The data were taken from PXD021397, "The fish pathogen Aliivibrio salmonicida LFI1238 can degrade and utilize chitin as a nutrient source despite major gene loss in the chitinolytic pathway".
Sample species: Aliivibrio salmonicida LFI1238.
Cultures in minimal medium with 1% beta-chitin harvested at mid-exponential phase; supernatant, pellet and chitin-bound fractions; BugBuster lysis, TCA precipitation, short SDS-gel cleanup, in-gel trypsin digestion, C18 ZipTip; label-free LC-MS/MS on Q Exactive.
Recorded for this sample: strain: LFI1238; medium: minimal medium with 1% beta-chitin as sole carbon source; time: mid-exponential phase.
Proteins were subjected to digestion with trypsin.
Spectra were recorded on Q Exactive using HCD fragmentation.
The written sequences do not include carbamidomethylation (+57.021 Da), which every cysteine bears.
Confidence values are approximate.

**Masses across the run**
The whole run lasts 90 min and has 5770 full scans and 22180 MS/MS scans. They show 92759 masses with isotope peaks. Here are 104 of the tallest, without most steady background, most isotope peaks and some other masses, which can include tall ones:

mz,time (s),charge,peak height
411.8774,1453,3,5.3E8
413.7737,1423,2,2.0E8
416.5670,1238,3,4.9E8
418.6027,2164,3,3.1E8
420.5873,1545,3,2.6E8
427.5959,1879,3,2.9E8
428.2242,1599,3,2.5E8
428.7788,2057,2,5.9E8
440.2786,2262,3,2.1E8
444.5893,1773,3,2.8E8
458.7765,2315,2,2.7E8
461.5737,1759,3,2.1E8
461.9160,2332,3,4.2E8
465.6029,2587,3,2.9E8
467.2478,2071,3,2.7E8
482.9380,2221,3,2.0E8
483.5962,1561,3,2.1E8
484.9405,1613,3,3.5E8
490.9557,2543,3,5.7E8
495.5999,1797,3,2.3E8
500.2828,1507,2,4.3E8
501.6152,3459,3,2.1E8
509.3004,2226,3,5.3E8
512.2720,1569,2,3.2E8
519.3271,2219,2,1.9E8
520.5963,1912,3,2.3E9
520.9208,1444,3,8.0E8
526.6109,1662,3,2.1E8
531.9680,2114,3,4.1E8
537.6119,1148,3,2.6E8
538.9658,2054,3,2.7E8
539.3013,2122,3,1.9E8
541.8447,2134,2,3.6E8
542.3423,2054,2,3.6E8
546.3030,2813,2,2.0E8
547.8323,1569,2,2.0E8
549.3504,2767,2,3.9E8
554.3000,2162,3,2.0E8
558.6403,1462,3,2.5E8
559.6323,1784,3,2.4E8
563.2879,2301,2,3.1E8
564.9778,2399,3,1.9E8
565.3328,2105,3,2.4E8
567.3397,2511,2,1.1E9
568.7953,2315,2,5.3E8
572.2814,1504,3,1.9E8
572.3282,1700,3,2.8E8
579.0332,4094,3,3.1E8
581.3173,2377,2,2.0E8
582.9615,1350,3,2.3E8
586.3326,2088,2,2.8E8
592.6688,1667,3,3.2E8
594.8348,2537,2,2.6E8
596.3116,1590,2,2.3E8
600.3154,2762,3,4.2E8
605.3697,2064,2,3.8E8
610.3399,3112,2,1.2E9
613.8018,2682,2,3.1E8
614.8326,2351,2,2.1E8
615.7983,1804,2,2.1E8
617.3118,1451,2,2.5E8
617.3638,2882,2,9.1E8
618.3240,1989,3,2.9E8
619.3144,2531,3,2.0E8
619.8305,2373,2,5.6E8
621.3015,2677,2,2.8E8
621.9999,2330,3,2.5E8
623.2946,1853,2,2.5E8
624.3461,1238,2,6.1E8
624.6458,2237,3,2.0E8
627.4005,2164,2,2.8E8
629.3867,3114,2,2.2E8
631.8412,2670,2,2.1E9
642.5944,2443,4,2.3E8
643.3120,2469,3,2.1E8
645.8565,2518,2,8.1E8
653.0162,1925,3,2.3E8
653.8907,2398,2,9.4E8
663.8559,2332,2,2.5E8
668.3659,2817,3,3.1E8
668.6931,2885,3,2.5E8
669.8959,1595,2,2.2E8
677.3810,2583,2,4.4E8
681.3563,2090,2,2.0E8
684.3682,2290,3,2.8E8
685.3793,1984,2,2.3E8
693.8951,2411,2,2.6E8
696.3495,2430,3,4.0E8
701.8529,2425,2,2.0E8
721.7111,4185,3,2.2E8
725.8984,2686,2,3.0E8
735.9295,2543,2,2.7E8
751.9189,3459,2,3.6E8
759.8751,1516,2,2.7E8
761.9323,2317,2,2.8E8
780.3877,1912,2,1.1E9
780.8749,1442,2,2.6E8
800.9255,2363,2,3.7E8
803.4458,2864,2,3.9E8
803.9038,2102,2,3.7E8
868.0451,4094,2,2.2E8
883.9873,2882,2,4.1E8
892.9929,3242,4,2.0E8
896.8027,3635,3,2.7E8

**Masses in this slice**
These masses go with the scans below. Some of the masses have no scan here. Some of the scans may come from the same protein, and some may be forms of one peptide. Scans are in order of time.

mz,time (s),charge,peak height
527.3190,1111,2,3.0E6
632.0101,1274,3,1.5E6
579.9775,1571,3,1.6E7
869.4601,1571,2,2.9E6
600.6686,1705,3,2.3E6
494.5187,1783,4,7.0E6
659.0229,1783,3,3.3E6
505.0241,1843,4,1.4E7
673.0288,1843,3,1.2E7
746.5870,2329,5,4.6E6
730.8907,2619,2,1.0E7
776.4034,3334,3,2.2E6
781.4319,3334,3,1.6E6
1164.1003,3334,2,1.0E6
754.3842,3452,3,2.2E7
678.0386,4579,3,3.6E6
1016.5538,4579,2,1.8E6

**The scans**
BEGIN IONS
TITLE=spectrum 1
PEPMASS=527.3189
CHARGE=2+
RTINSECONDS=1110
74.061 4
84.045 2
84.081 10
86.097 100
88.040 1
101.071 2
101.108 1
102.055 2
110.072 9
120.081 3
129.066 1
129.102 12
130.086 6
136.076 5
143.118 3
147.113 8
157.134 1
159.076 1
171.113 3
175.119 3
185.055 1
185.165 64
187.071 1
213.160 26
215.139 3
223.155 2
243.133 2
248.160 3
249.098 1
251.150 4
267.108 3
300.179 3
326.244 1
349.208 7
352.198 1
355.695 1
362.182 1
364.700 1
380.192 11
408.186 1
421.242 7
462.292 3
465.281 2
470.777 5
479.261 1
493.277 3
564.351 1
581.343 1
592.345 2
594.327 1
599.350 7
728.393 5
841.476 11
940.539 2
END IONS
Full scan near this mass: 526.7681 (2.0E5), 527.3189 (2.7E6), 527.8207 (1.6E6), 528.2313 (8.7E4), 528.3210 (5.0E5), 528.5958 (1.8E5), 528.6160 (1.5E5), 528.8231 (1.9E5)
Leading candidate: IVLEHITTK 99%
Peak annotations: y_1 at 147.113, y_2 at 248.160, y_3 at 349.208, y_4 at 462.292, y_5 at 599.350, y_5²⁺ at 300.179, y_6 at 728.393, y_6²⁺ at 364.700, y_7 at 841.476, y_7²⁺ at 421.242, y_8 at 940.539, y_8²⁺ at 470.777, b_2 at 213.160, b_3 at 326.244, b_5 at 592.345, y_1-H2O at 129.102, y_1-NH3 at 130.086, y_5-H2O at 581.343, y_6-H2O²⁺ at 355.695, a_2 at 185.165, a_5 at 564.351, internal-IT at 215.139, internal-HI-CO at 223.155, internal-LE at 243.133, internal-EH-H2O at 249.098, internal-HI at 251.150, internal-EH at 267.108, internal-HIT at 352.198, internal-LEH-H2O at 362.182, internal-LEH at 380.192, internal-VLEH at 479.261, internal-LEHI at 493.277, T immonium at 74.061, E-H2O immonium at 84.045, K-NH3 immonium at 84.081, L/I immonium at 86.097, K immonium at 101.108, E immonium at 102.055, H immonium at 110.072

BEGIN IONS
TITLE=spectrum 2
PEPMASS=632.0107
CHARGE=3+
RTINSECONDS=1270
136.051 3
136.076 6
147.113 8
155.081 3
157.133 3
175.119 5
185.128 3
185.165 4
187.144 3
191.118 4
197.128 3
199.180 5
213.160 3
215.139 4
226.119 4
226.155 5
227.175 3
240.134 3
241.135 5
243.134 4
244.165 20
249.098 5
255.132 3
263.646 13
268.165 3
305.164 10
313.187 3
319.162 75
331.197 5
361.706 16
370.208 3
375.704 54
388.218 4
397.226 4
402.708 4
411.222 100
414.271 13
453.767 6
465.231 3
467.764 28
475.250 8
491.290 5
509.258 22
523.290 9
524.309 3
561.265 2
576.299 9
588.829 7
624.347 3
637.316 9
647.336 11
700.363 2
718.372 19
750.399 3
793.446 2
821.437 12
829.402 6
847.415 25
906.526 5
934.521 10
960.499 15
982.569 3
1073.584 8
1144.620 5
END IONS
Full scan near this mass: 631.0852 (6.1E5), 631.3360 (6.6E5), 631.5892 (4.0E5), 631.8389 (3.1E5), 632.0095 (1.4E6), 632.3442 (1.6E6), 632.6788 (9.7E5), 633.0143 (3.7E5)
Leading candidate: RNTHQLALIEAATSGSPK 99%
Peak annotations: y_1 at 147.113, y_2 at 244.165, y_3 at 331.197, y_4 at 388.218, y_5 at 475.250, y_6 at 576.299, y_7 at 647.336, y_8 at 718.372, y_9 at 847.415, y_10 at 960.499, y_11 at 1073.584, y_12 at 1144.620, b_4 at 509.258, b_4²⁺ at 255.132, b_5 at 637.316, b_5²⁺ at 319.162, b_6 at 750.399, b_6²⁺ at 375.704, b_7 at 821.437, b_7²⁺ at 411.222, b_8 at 934.521, b_8²⁺ at 467.764, b_9²⁺ at 524.309, b_10²⁺ at 588.829, b_11²⁺ at 624.347, y_2-H2O at 226.155, y_3-H2O at 313.187, y_4-H2O at 370.208, y_8-H2O at 700.363, y_9-H2O at 829.402, b_7-NH3²⁺ at 402.708, a_7 at 793.446, a_8 at 906.526, internal-LA-CO at 157.133, internal-LA at 185.128, internal-LI-CO at 199.180, internal-IE-CO at 215.139, internal-LI at 227.175, internal-IE at 243.134

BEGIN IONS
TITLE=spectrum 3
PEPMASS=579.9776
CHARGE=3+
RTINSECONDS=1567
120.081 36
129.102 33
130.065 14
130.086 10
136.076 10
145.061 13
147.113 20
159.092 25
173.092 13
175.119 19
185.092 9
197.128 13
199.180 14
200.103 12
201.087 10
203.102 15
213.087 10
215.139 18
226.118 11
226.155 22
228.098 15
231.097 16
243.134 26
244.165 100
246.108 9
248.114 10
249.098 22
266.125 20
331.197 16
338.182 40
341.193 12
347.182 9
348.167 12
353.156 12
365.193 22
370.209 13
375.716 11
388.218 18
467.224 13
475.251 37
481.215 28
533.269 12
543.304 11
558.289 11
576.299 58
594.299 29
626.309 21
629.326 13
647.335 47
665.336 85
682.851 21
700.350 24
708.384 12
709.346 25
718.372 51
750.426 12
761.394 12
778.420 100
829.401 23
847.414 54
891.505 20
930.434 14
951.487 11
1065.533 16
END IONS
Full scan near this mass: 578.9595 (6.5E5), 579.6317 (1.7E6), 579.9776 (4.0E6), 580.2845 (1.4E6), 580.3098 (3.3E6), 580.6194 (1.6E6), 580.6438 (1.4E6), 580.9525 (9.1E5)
Against scan 2, this peptide measures about 156.10 Da lighter. The peaks in common include scan 2's y_2, y_3, y_4, y_5, y_6, y_7, y_8 and y_9. Moved by the same mass: scan 2's b_4 to 353.156 (b_3 here), b_5 to 481.215 (b_4 here), b_6 to 594.299 (b_5 here), b_7 to 665.336 (b_6 here), b_8 to 778.420 (b_7 here).
Leading candidate: NTHQLALIEAATSGSPK 99%
Peak annotations: y_1 at 147.113, y_2 at 244.165, y_3 at 331.197, y_4 at 388.218, y_5 at 475.251, y_6 at 576.299, y_7 at 647.335, y_8 at 718.372, y_9 at 847.414, b_3 at 353.156, b_4 at 481.215, b_5 at 594.299, b_6 at 665.336, b_7 at 778.420, b_8 at 891.505, y_1-H2O at 129.102, y_1-NH3 at 130.086, y_2-H2O at 226.155, y_4-H2O at 370.209, y_6-H2O at 558.289, y_7-H2O at 629.326, y_9-H2O at 829.401, b_7-NH3 at 761.394, a_7 at 750.426, internal-SG at 145.061, internal-AT at 173.092, internal-SP at 185.092, internal-EA at 201.087, internal-IE-CO at 215.139, internal-TSG-H2O at 228.098, internal-IE at 243.134, internal-TSG at 246.108
Probably co-isolated: QHVPVFVTEDMIGHK/3 at m/z 579.63, with b_2 at 266.125, y_3 at 341.193, b_3 at 365.193, b_6 at 708.384, y_8 at 930.434

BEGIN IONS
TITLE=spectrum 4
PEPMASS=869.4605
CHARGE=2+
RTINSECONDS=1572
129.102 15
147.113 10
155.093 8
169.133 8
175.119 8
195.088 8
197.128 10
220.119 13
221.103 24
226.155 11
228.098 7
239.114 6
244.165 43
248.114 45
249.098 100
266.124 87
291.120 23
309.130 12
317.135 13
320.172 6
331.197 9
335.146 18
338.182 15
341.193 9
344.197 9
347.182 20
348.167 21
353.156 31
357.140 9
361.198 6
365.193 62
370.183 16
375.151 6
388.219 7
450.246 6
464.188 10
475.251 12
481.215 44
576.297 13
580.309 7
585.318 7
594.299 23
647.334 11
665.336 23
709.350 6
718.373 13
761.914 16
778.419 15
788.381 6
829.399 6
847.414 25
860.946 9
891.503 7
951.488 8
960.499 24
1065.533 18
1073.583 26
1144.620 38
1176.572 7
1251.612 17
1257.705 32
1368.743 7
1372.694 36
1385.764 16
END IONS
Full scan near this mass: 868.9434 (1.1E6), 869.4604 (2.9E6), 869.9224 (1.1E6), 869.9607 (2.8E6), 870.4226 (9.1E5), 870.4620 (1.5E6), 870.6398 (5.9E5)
The same neutral mass as scan 3, in a different charge state and at about the same time. Shared peaks include scan 3's y_2, y_3, y_4, y_5, y_6, y_7, y_8 and y_9.
Leading candidate: NTHQLALIEAATSGSPK 99%
Peak annotations: y_1 at 147.113, y_2 at 244.165, y_3 at 331.197, y_4 at 388.219, y_5 at 475.251, y_6 at 576.297, y_7 at 647.334, y_8 at 718.373, y_9 at 847.414, y_10 at 960.499, y_11 at 1073.583, y_12 at 1144.620, y_13 at 1257.705, y_14 at 1385.764, y_15²⁺ at 761.914, b_3 at 353.156, b_4 at 481.215, b_5 at 594.299, b_6 at 665.336, b_7 at 778.419, b_8 at 891.503, y_1-H2O at 129.102, y_2-H2O at 226.155, y_9-H2O at 829.399, y_14-NH3 at 1368.743, b_3-H2O at 335.146, b_4-NH3 at 464.188, p-NH3²⁺ at 860.946, internal-TH-H2O at 221.103, internal-TH at 239.114, internal-HQLA at 450.246
Probably co-isolated: QHVPVFVTEDMIGHK/2 at m/z 868.94, with b_2 at 266.124, y_3 at 341.193, b_3 at 365.193, y_5 at 585.318, y_10 at 1176.572, y_12 at 1372.694

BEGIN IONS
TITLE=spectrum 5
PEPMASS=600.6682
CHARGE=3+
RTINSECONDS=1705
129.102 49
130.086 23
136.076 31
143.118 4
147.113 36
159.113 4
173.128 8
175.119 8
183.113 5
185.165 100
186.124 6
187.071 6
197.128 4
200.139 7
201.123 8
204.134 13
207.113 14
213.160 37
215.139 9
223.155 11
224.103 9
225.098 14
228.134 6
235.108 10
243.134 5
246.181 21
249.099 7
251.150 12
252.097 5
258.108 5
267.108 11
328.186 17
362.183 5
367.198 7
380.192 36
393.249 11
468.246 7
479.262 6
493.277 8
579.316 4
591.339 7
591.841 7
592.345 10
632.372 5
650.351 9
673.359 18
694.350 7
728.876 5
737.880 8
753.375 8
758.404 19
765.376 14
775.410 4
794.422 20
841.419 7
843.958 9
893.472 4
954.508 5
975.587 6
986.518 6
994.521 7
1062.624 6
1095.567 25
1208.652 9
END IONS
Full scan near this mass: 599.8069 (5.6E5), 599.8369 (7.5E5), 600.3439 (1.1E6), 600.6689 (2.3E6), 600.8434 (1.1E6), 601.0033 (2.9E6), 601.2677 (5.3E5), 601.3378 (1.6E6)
Relative to scan 1, this peptide measures about 746.36 Da heavier. Shared peaks include that scan's b_2, b_5 and y_1. Shifted by that mass, divided by the ion's charge: that scan's y_2 to 994.521 (y_9 here), y_3 to 1095.567 (y_10 here), y_4 to 1208.652 (y_11 here), y_5²⁺ to 673.359 (y_12²⁺ here), y_6²⁺ to 737.880 (y_13²⁺ here).
Leading candidate: IVLEHITTKDAADFVK 99%
Peak annotations: y_1 at 147.113, y_2 at 246.181, y_3 at 393.249, y_3²⁺ at 197.128, y_5 at 579.316, y_6 at 650.351, y_7 at 765.376, y_8 at 893.472, y_9 at 994.521, y_10 at 1095.567, y_11 at 1208.652, y_12²⁺ at 673.359, y_13²⁺ at 737.880, y_14²⁺ at 794.422, y_15²⁺ at 843.958, b_2 at 213.160, b_5 at 592.345, y_1-H2O at 129.102, y_1-NH3 at 130.086, y_13-H2O²⁺ at 728.876, a_2 at 185.165, internal-DA at 187.071, internal-IT at 215.139, internal-HI-CO at 223.155, internal-LE at 243.134, internal-EH-H2O at 249.099, internal-HI at 251.150, internal-DAA at 258.108, internal-EH at 267.108, internal-LEH-H2O at 362.183, internal-LEH at 380.192, internal-VLEH at 479.262, internal-LEHI at 493.277

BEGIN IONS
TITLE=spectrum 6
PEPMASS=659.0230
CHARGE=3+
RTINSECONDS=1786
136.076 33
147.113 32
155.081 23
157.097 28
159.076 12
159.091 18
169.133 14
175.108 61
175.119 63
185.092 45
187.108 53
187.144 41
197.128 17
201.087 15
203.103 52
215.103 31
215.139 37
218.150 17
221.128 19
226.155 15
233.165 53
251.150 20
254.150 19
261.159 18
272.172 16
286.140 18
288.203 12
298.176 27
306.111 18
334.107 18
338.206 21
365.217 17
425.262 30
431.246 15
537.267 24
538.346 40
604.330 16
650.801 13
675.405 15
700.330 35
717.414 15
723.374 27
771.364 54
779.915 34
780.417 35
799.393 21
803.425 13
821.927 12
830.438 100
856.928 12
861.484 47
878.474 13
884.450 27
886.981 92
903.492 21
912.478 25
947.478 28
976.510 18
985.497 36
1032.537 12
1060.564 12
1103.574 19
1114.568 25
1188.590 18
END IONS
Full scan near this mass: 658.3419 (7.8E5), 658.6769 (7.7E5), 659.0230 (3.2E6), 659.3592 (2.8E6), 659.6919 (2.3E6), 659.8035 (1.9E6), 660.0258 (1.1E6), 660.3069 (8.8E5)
Leading candidate: TTLTITRPDDWHLHLR 99%
Peak annotations: y_1 at 175.119, y_2 at 288.203, y_3 at 425.262, y_4 at 538.346, y_5 at 675.405, y_5²⁺ at 338.206, y_6 at 861.484, y_6²⁺ at 431.246, y_7 at 976.510, y_9 at 1188.590, y_11²⁺ at 723.374, y_12²⁺ at 779.915, y_13²⁺ at 830.438, y_14²⁺ at 886.981, b_2 at 203.103, b_10 at 1114.568, y_8-H2O²⁺ at 537.267, y_13-NH3²⁺ at 821.927, y_14-NH3²⁺ at 878.474, b_2-H2O at 185.092, b_3-H2O at 298.176, a_2 at 175.108, internal-TL-CO at 187.144, internal-TL-H2O at 197.128, internal-TL at 215.139, internal-HL at 251.150, W immonium at 159.091, y_12²⁺+i at 780.417
Probably co-isolated: DVAEWLAEEKK/2 at m/z 659.34, with y_1 at 147.113, b_2 at 215.103, b_3 at 286.140, y_5 at 604.330, y_6 at 717.414, y_7 at 903.492, y_8 at 1032.537, y_9 at 1103.574

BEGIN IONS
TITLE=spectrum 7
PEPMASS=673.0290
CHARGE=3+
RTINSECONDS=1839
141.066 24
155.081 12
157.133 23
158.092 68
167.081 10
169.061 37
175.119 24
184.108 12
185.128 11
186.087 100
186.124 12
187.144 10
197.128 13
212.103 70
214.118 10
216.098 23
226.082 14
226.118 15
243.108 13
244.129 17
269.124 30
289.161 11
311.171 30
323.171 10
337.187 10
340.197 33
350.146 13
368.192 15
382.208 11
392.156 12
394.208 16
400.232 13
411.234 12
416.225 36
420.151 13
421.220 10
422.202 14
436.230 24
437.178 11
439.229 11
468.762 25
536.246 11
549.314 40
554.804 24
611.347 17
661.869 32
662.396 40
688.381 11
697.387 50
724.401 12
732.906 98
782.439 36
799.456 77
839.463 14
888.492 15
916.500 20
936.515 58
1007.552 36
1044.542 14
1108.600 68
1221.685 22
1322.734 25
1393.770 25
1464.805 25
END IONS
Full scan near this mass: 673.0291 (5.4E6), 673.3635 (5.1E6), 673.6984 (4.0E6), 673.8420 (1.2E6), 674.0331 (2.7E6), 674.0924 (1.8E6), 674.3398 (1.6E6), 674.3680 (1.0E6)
Leading candidate: NAGPNVAATITAHHLLFNR 99%
Peak annotations: y_1 at 175.119, y_2 at 289.161, y_3 at 436.230, y_4 at 549.314, y_5 at 662.396, y_6 at 799.456, y_6²⁺ at 400.232, y_7 at 936.515, y_7²⁺ at 468.762, y_8 at 1007.552, y_9 at 1108.600, y_9²⁺ at 554.804, y_10 at 1221.685, y_10²⁺ at 611.347, y_11 at 1322.734, y_11²⁺ at 661.869, y_12 at 1393.770, y_12²⁺ at 697.387, y_13 at 1464.805, y_13²⁺ at 732.906, y_14²⁺ at 782.439, y_15²⁺ at 839.463, y_17²⁺ at 916.500, b_2 at 186.087, b_3 at 243.108, y_12-H2O²⁺ at 688.381, b_2-NH3 at 169.061, b_3-NH3 at 226.082, b_5-NH3 at 437.178, b_6-NH3 at 536.246, a_2 at 158.092, internal-GP at 155.081, internal-PN-CO at 184.108, internal-NV-CO at 186.124, internal-PN at 212.103, internal-NV at 214.118, internal-AGP at 226.118, internal-AAT at 244.129, internal-GPN at 269.124, internal-PNV at 311.171, internal-GPNV at 368.192, internal-PNVA at 382.208

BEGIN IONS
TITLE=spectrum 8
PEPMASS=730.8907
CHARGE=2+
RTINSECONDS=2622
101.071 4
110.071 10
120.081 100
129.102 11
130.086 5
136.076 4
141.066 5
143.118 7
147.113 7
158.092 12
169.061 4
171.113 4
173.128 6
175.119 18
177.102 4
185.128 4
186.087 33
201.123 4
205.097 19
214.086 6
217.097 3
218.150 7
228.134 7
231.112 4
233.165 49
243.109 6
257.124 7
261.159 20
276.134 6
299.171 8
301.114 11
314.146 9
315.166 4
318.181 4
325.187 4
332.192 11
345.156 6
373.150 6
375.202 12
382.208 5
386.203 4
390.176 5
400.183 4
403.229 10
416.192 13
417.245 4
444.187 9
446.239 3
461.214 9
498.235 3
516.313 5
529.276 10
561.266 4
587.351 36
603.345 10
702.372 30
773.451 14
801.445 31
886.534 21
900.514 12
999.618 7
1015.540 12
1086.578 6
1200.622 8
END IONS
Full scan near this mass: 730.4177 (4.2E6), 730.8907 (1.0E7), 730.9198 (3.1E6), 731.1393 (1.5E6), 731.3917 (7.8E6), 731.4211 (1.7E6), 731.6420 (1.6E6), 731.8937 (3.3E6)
Leading candidate: TGIKGMNAIELADK 30%
Peak annotations: y_1 at 147.113, b_7 at 702.372, b_10 at 1015.540, y_1-H2O at 129.102, y_1-NH3 at 130.086, y_3-H2O at 315.166, b_2-H2O at 141.066

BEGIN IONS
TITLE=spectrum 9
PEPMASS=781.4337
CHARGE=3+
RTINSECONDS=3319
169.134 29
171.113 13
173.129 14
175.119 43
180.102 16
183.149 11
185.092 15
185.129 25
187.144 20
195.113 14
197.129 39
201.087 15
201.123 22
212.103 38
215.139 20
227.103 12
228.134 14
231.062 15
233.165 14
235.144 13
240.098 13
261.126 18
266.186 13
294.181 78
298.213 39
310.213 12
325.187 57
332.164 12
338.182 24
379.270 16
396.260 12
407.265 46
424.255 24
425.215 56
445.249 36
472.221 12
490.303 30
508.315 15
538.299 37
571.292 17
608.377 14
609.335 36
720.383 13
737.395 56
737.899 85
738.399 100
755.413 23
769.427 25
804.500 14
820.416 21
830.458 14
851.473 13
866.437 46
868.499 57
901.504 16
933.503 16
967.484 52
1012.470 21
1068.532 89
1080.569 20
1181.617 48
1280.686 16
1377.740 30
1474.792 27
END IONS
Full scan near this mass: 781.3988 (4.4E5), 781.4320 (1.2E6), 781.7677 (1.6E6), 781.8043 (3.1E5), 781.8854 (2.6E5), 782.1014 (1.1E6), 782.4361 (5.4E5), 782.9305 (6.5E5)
Leading candidate: ALIM[Oxidation]PNLVPPVITTEQALSYR 99%
Peak annotations: y_1 at 175.119, y_2 at 338.182, y_3 at 425.215, y_4 at 538.299, y_5 at 609.335, y_6 at 737.395, y_7 at 866.437, y_8 at 967.484, y_9 at 1068.532, y_10 at 1181.617, y_11 at 1280.686, y_12 at 1377.740, y_13 at 1474.792, y_13²⁺ at 737.899, b_2 at 185.129, b_3 at 298.213, b_4 at 445.249, b_7 at 769.427, b_8 at 868.499, b_8-CH4SO at 804.500, b_8-NH3 at 851.473, internal-VP-CO at 169.134, internal-LS-CO at 173.129, internal-IT-CO at 187.144, internal-PP at 195.113, internal-VP at 197.129, internal-LS at 201.123, internal-PN at 212.103, internal-IT at 215.139, internal-NL at 228.134, internal-IM[Oxidation] at 261.126, internal-VPP at 294.181, internal-LVP at 310.213, internal-PNL at 325.187, internal-LVPP at 407.265, internal-PNLV at 424.255, internal-IM[Oxidation]PN at 472.221, internal-PPVIT at 508.315, y_13²⁺+i at 738.399

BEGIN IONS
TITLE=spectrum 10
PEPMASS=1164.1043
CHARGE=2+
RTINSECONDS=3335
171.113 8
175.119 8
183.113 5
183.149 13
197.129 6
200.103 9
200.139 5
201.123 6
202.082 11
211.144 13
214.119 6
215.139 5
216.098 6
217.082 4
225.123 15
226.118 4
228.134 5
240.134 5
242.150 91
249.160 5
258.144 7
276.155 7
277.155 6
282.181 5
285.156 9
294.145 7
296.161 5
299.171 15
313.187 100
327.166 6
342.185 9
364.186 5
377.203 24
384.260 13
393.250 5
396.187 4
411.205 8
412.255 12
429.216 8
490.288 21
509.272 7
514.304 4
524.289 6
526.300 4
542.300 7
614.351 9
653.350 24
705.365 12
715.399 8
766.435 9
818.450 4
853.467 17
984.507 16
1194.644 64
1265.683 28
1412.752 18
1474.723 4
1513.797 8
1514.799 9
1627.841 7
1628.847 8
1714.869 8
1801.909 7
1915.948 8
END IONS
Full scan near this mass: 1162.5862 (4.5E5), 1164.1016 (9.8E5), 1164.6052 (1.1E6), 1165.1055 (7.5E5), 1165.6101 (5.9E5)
Leading candidate: IQAVNSSNTFAPIMSLYLTEK 99%
Peak annotations: y_2 at 276.155, y_3 at 377.203, y_4 at 490.288, y_5 at 653.350, y_6 at 766.435, y_7 at 853.467, y_8 at 984.507, y_10 at 1194.644, y_11 at 1265.683, y_12 at 1412.752, y_13 at 1513.797, y_14 at 1627.841, y_15 at 1714.869, y_16 at 1801.909, y_17 at 1915.948, b_2 at 242.150, b_3 at 313.187, b_4 at 412.255, b_5 at 526.300, b_14 at 1474.723, y_2-H2O at 258.144, b_2-NH3 at 225.123, b_3-NH3 at 296.161, b_5-NH3 at 509.272, a_4 at 384.260, internal-AV at 171.113, internal-SL-H2O at 183.113, internal-PI-CO at 183.149, internal-LT-H2O at 197.129, internal-QA at 200.103, internal-SL at 201.123, internal-NS at 202.082, internal-PI at 211.144, internal-VN at 214.119, internal-LT at 215.139, internal-NT at 216.098, internal-LY-CO at 249.160, internal-LY at 277.155, internal-API at 282.181, internal-AVN at 285.156, internal-QAV at 299.171, internal-PIM at 342.185, internal-SLY at 364.186, internal-PIMS at 429.216, internal-PIMSL at 542.300, internal-PIMSLY at 705.365, y_13+i at 1514.799, y_14+i at 1628.847

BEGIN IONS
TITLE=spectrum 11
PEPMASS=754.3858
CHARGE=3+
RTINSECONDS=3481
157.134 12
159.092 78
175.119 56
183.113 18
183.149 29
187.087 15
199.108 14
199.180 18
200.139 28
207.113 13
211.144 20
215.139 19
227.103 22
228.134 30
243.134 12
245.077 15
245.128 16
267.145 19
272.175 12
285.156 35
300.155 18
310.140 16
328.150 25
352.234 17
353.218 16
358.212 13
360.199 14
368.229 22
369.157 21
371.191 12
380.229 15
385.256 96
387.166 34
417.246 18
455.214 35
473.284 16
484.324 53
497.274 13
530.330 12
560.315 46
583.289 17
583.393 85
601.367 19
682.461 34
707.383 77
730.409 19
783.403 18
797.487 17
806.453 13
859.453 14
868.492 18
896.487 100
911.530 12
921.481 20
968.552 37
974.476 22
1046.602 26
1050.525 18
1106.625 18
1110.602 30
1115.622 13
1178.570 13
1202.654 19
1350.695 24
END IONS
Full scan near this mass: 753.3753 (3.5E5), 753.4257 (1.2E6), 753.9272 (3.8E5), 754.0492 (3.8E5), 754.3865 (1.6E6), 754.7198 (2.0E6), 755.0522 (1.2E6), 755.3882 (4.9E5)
Leading candidate: EAWITPETMSFGNDVVVPIR 90%
Peak annotations: y_1 at 175.119, y_3 at 385.256, y_4 at 484.324, y_5 at 583.393, y_6 at 682.461, y_7 at 797.487, y_8 at 911.530, y_9 at 968.552, y_10 at 1115.622, y_11 at 1202.654, b_3 at 387.166, y_3-NH3 at 368.229, b_3-H2O at 369.157, b_5-H2O at 583.289, internal-TPE-H2O at 310.140, internal-TPE at 328.150, W immonium at 159.092
Probably co-isolated: LIEQLNELEGFDEEALLER/3 at m/z 754.05, with y_3 at 417.246, y_4 at 530.330, y_5 at 601.367, y_6 at 730.409, y_7 at 859.453, y_8 at 974.476, y_10 at 1178.570

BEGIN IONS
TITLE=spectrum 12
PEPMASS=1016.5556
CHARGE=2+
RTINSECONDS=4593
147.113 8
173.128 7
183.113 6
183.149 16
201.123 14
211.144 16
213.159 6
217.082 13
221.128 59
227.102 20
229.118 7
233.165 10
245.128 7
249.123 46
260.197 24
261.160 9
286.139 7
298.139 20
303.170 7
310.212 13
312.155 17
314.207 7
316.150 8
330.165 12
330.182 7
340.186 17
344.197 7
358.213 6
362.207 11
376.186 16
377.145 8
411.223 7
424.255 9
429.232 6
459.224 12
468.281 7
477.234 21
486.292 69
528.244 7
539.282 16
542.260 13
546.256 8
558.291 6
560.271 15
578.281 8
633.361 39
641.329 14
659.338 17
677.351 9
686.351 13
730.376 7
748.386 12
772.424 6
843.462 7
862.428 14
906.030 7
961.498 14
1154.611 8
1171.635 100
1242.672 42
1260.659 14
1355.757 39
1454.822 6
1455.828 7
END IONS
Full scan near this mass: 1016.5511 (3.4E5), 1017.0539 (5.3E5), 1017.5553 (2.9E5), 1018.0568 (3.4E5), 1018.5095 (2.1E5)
Leading candidate: TFLDTVLAPIVNDFPELK 99%
Peak annotations: y_1 at 147.113, y_2 at 260.197, y_4 at 486.292, y_5 at 633.361, y_6 at 748.386, y_7 at 862.428, y_8 at 961.498, y_10 at 1171.635, y_11 at 1242.672, y_12 at 1355.757, y_13 at 1454.822, b_2 at 249.123, b_3 at 362.207, b_4 at 477.234, b_5 at 578.281, b_6 at 677.351, y_4-H2O at 468.281, y_6-H2O at 730.376, y_10-NH3 at 1154.611, b_3-H2O at 344.197, b_4-H2O at 459.224, b_5-H2O at 560.271, b_6-H2O at 659.338, b_7-H2O at 772.424, b_8-H2O at 843.462, a_2 at 221.128, internal-TV-CO at 173.128, internal-TV-H2O at 183.113, internal-PI-CO at 183.149, internal-TV at 201.123, internal-PI at 211.144, internal-VL at 213.159, internal-DT at 217.082, internal-PE at 227.102, internal-LD at 229.118, internal-FL-CO at 233.165, internal-FP at 245.128, internal-FL at 261.160, internal-DTV-H2O at 298.139, internal-PIV at 310.212, internal-LDT-H2O at 312.155, internal-TVL at 314.207, internal-DTV at 316.150, internal-LDT at 330.165, internal-PEL at 340.186, internal-FLD at 376.186, internal-NDF at 377.145, internal-PIVN at 424.255, internal-LDTV at 429.232, internal-PIVND at 539.282, internal-PIVNDF at 686.351, y_13+i at 1455.828

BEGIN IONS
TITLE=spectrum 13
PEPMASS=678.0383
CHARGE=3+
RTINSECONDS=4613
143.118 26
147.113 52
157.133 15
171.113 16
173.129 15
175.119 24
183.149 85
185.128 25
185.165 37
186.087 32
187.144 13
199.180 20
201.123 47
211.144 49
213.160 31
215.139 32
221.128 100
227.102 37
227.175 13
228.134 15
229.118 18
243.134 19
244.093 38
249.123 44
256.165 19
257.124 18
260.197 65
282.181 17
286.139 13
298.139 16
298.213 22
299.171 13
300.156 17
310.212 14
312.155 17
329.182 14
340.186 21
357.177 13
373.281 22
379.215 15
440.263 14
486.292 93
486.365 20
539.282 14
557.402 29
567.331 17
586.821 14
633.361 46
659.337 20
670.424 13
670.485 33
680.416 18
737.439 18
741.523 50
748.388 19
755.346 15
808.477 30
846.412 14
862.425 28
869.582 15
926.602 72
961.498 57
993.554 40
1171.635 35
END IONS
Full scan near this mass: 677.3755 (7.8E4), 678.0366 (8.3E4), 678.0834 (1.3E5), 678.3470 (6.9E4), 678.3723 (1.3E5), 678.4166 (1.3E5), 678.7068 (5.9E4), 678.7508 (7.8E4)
Same neutral mass as scan 12, in a different charge state and at about the same time. The peaks in common include that scan's y_1, y_2, y_4, y_5, y_6, y_7, y_8 and y_10.
Leading candidate: TFLDTVLAPIVNDFPELK 99%
Peak annotations: y_1 at 147.113, y_2 at 260.197, y_4 at 486.292, y_5 at 633.361, y_6 at 748.388, y_7 at 862.425, y_8 at 961.498, y_10 at 1171.635, b_2 at 249.123, b_6-H2O at 659.337, a_2 at 221.128, internal-LAP at 282.181, internal-PIV at 310.212, internal-PEL at 340.186, internal-PIVND at 539.282

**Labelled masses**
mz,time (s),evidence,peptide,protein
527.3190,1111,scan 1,IVLEHITTK,pyrC
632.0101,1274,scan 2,RNTHQLALIEAATSGSPK,pyrC
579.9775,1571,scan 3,NTHQLALIEAATSGSPK,pyrC
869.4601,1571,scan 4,NTHQLALIEAATSGSPK,pyrC
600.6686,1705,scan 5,IVLEHITTKDAADFVK,pyrC
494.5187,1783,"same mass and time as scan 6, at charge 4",TTLTITRPDDWHLHLR,pyrC
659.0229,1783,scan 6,TTLTITRPDDWHLHLR,pyrC
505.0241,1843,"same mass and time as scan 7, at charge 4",NAGPNVAATITAHHLLFNR,pyrC
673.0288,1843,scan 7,NAGPNVAATITAHHLLFNR,pyrC
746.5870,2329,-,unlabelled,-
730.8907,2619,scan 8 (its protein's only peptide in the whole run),TGIKGMNAIELADK (only a guess),"VSAL_I0192, if the peptide is right (rests on one peptide)"
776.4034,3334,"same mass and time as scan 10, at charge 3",IQAVNSSNTFAPIMSLYLTEK,pyrC
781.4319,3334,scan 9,ALIM[Oxidation]PNLVPPVITTEQALSYR,pyrC
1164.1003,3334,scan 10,IQAVNSSNTFAPIMSLYLTEK,pyrC
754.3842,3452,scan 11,EAWITPETMSFGNDVVVPIR,pyrC
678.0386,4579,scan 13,TFLDTVLAPIVNDFPELK,pyrC
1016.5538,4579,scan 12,TFLDTVLAPIVNDFPELK,pyrC

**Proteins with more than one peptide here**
- Scans 1, 2, 3, 4, 5, 6, 7, 9, 10, 11, 12 and 13: 10 peptides of Dihydroorotase (pyrC, B6ER91). These scans cover residues 2-17, 36-56, 59-79, 151-203, 223-240 and 313-332 of its 342 residues.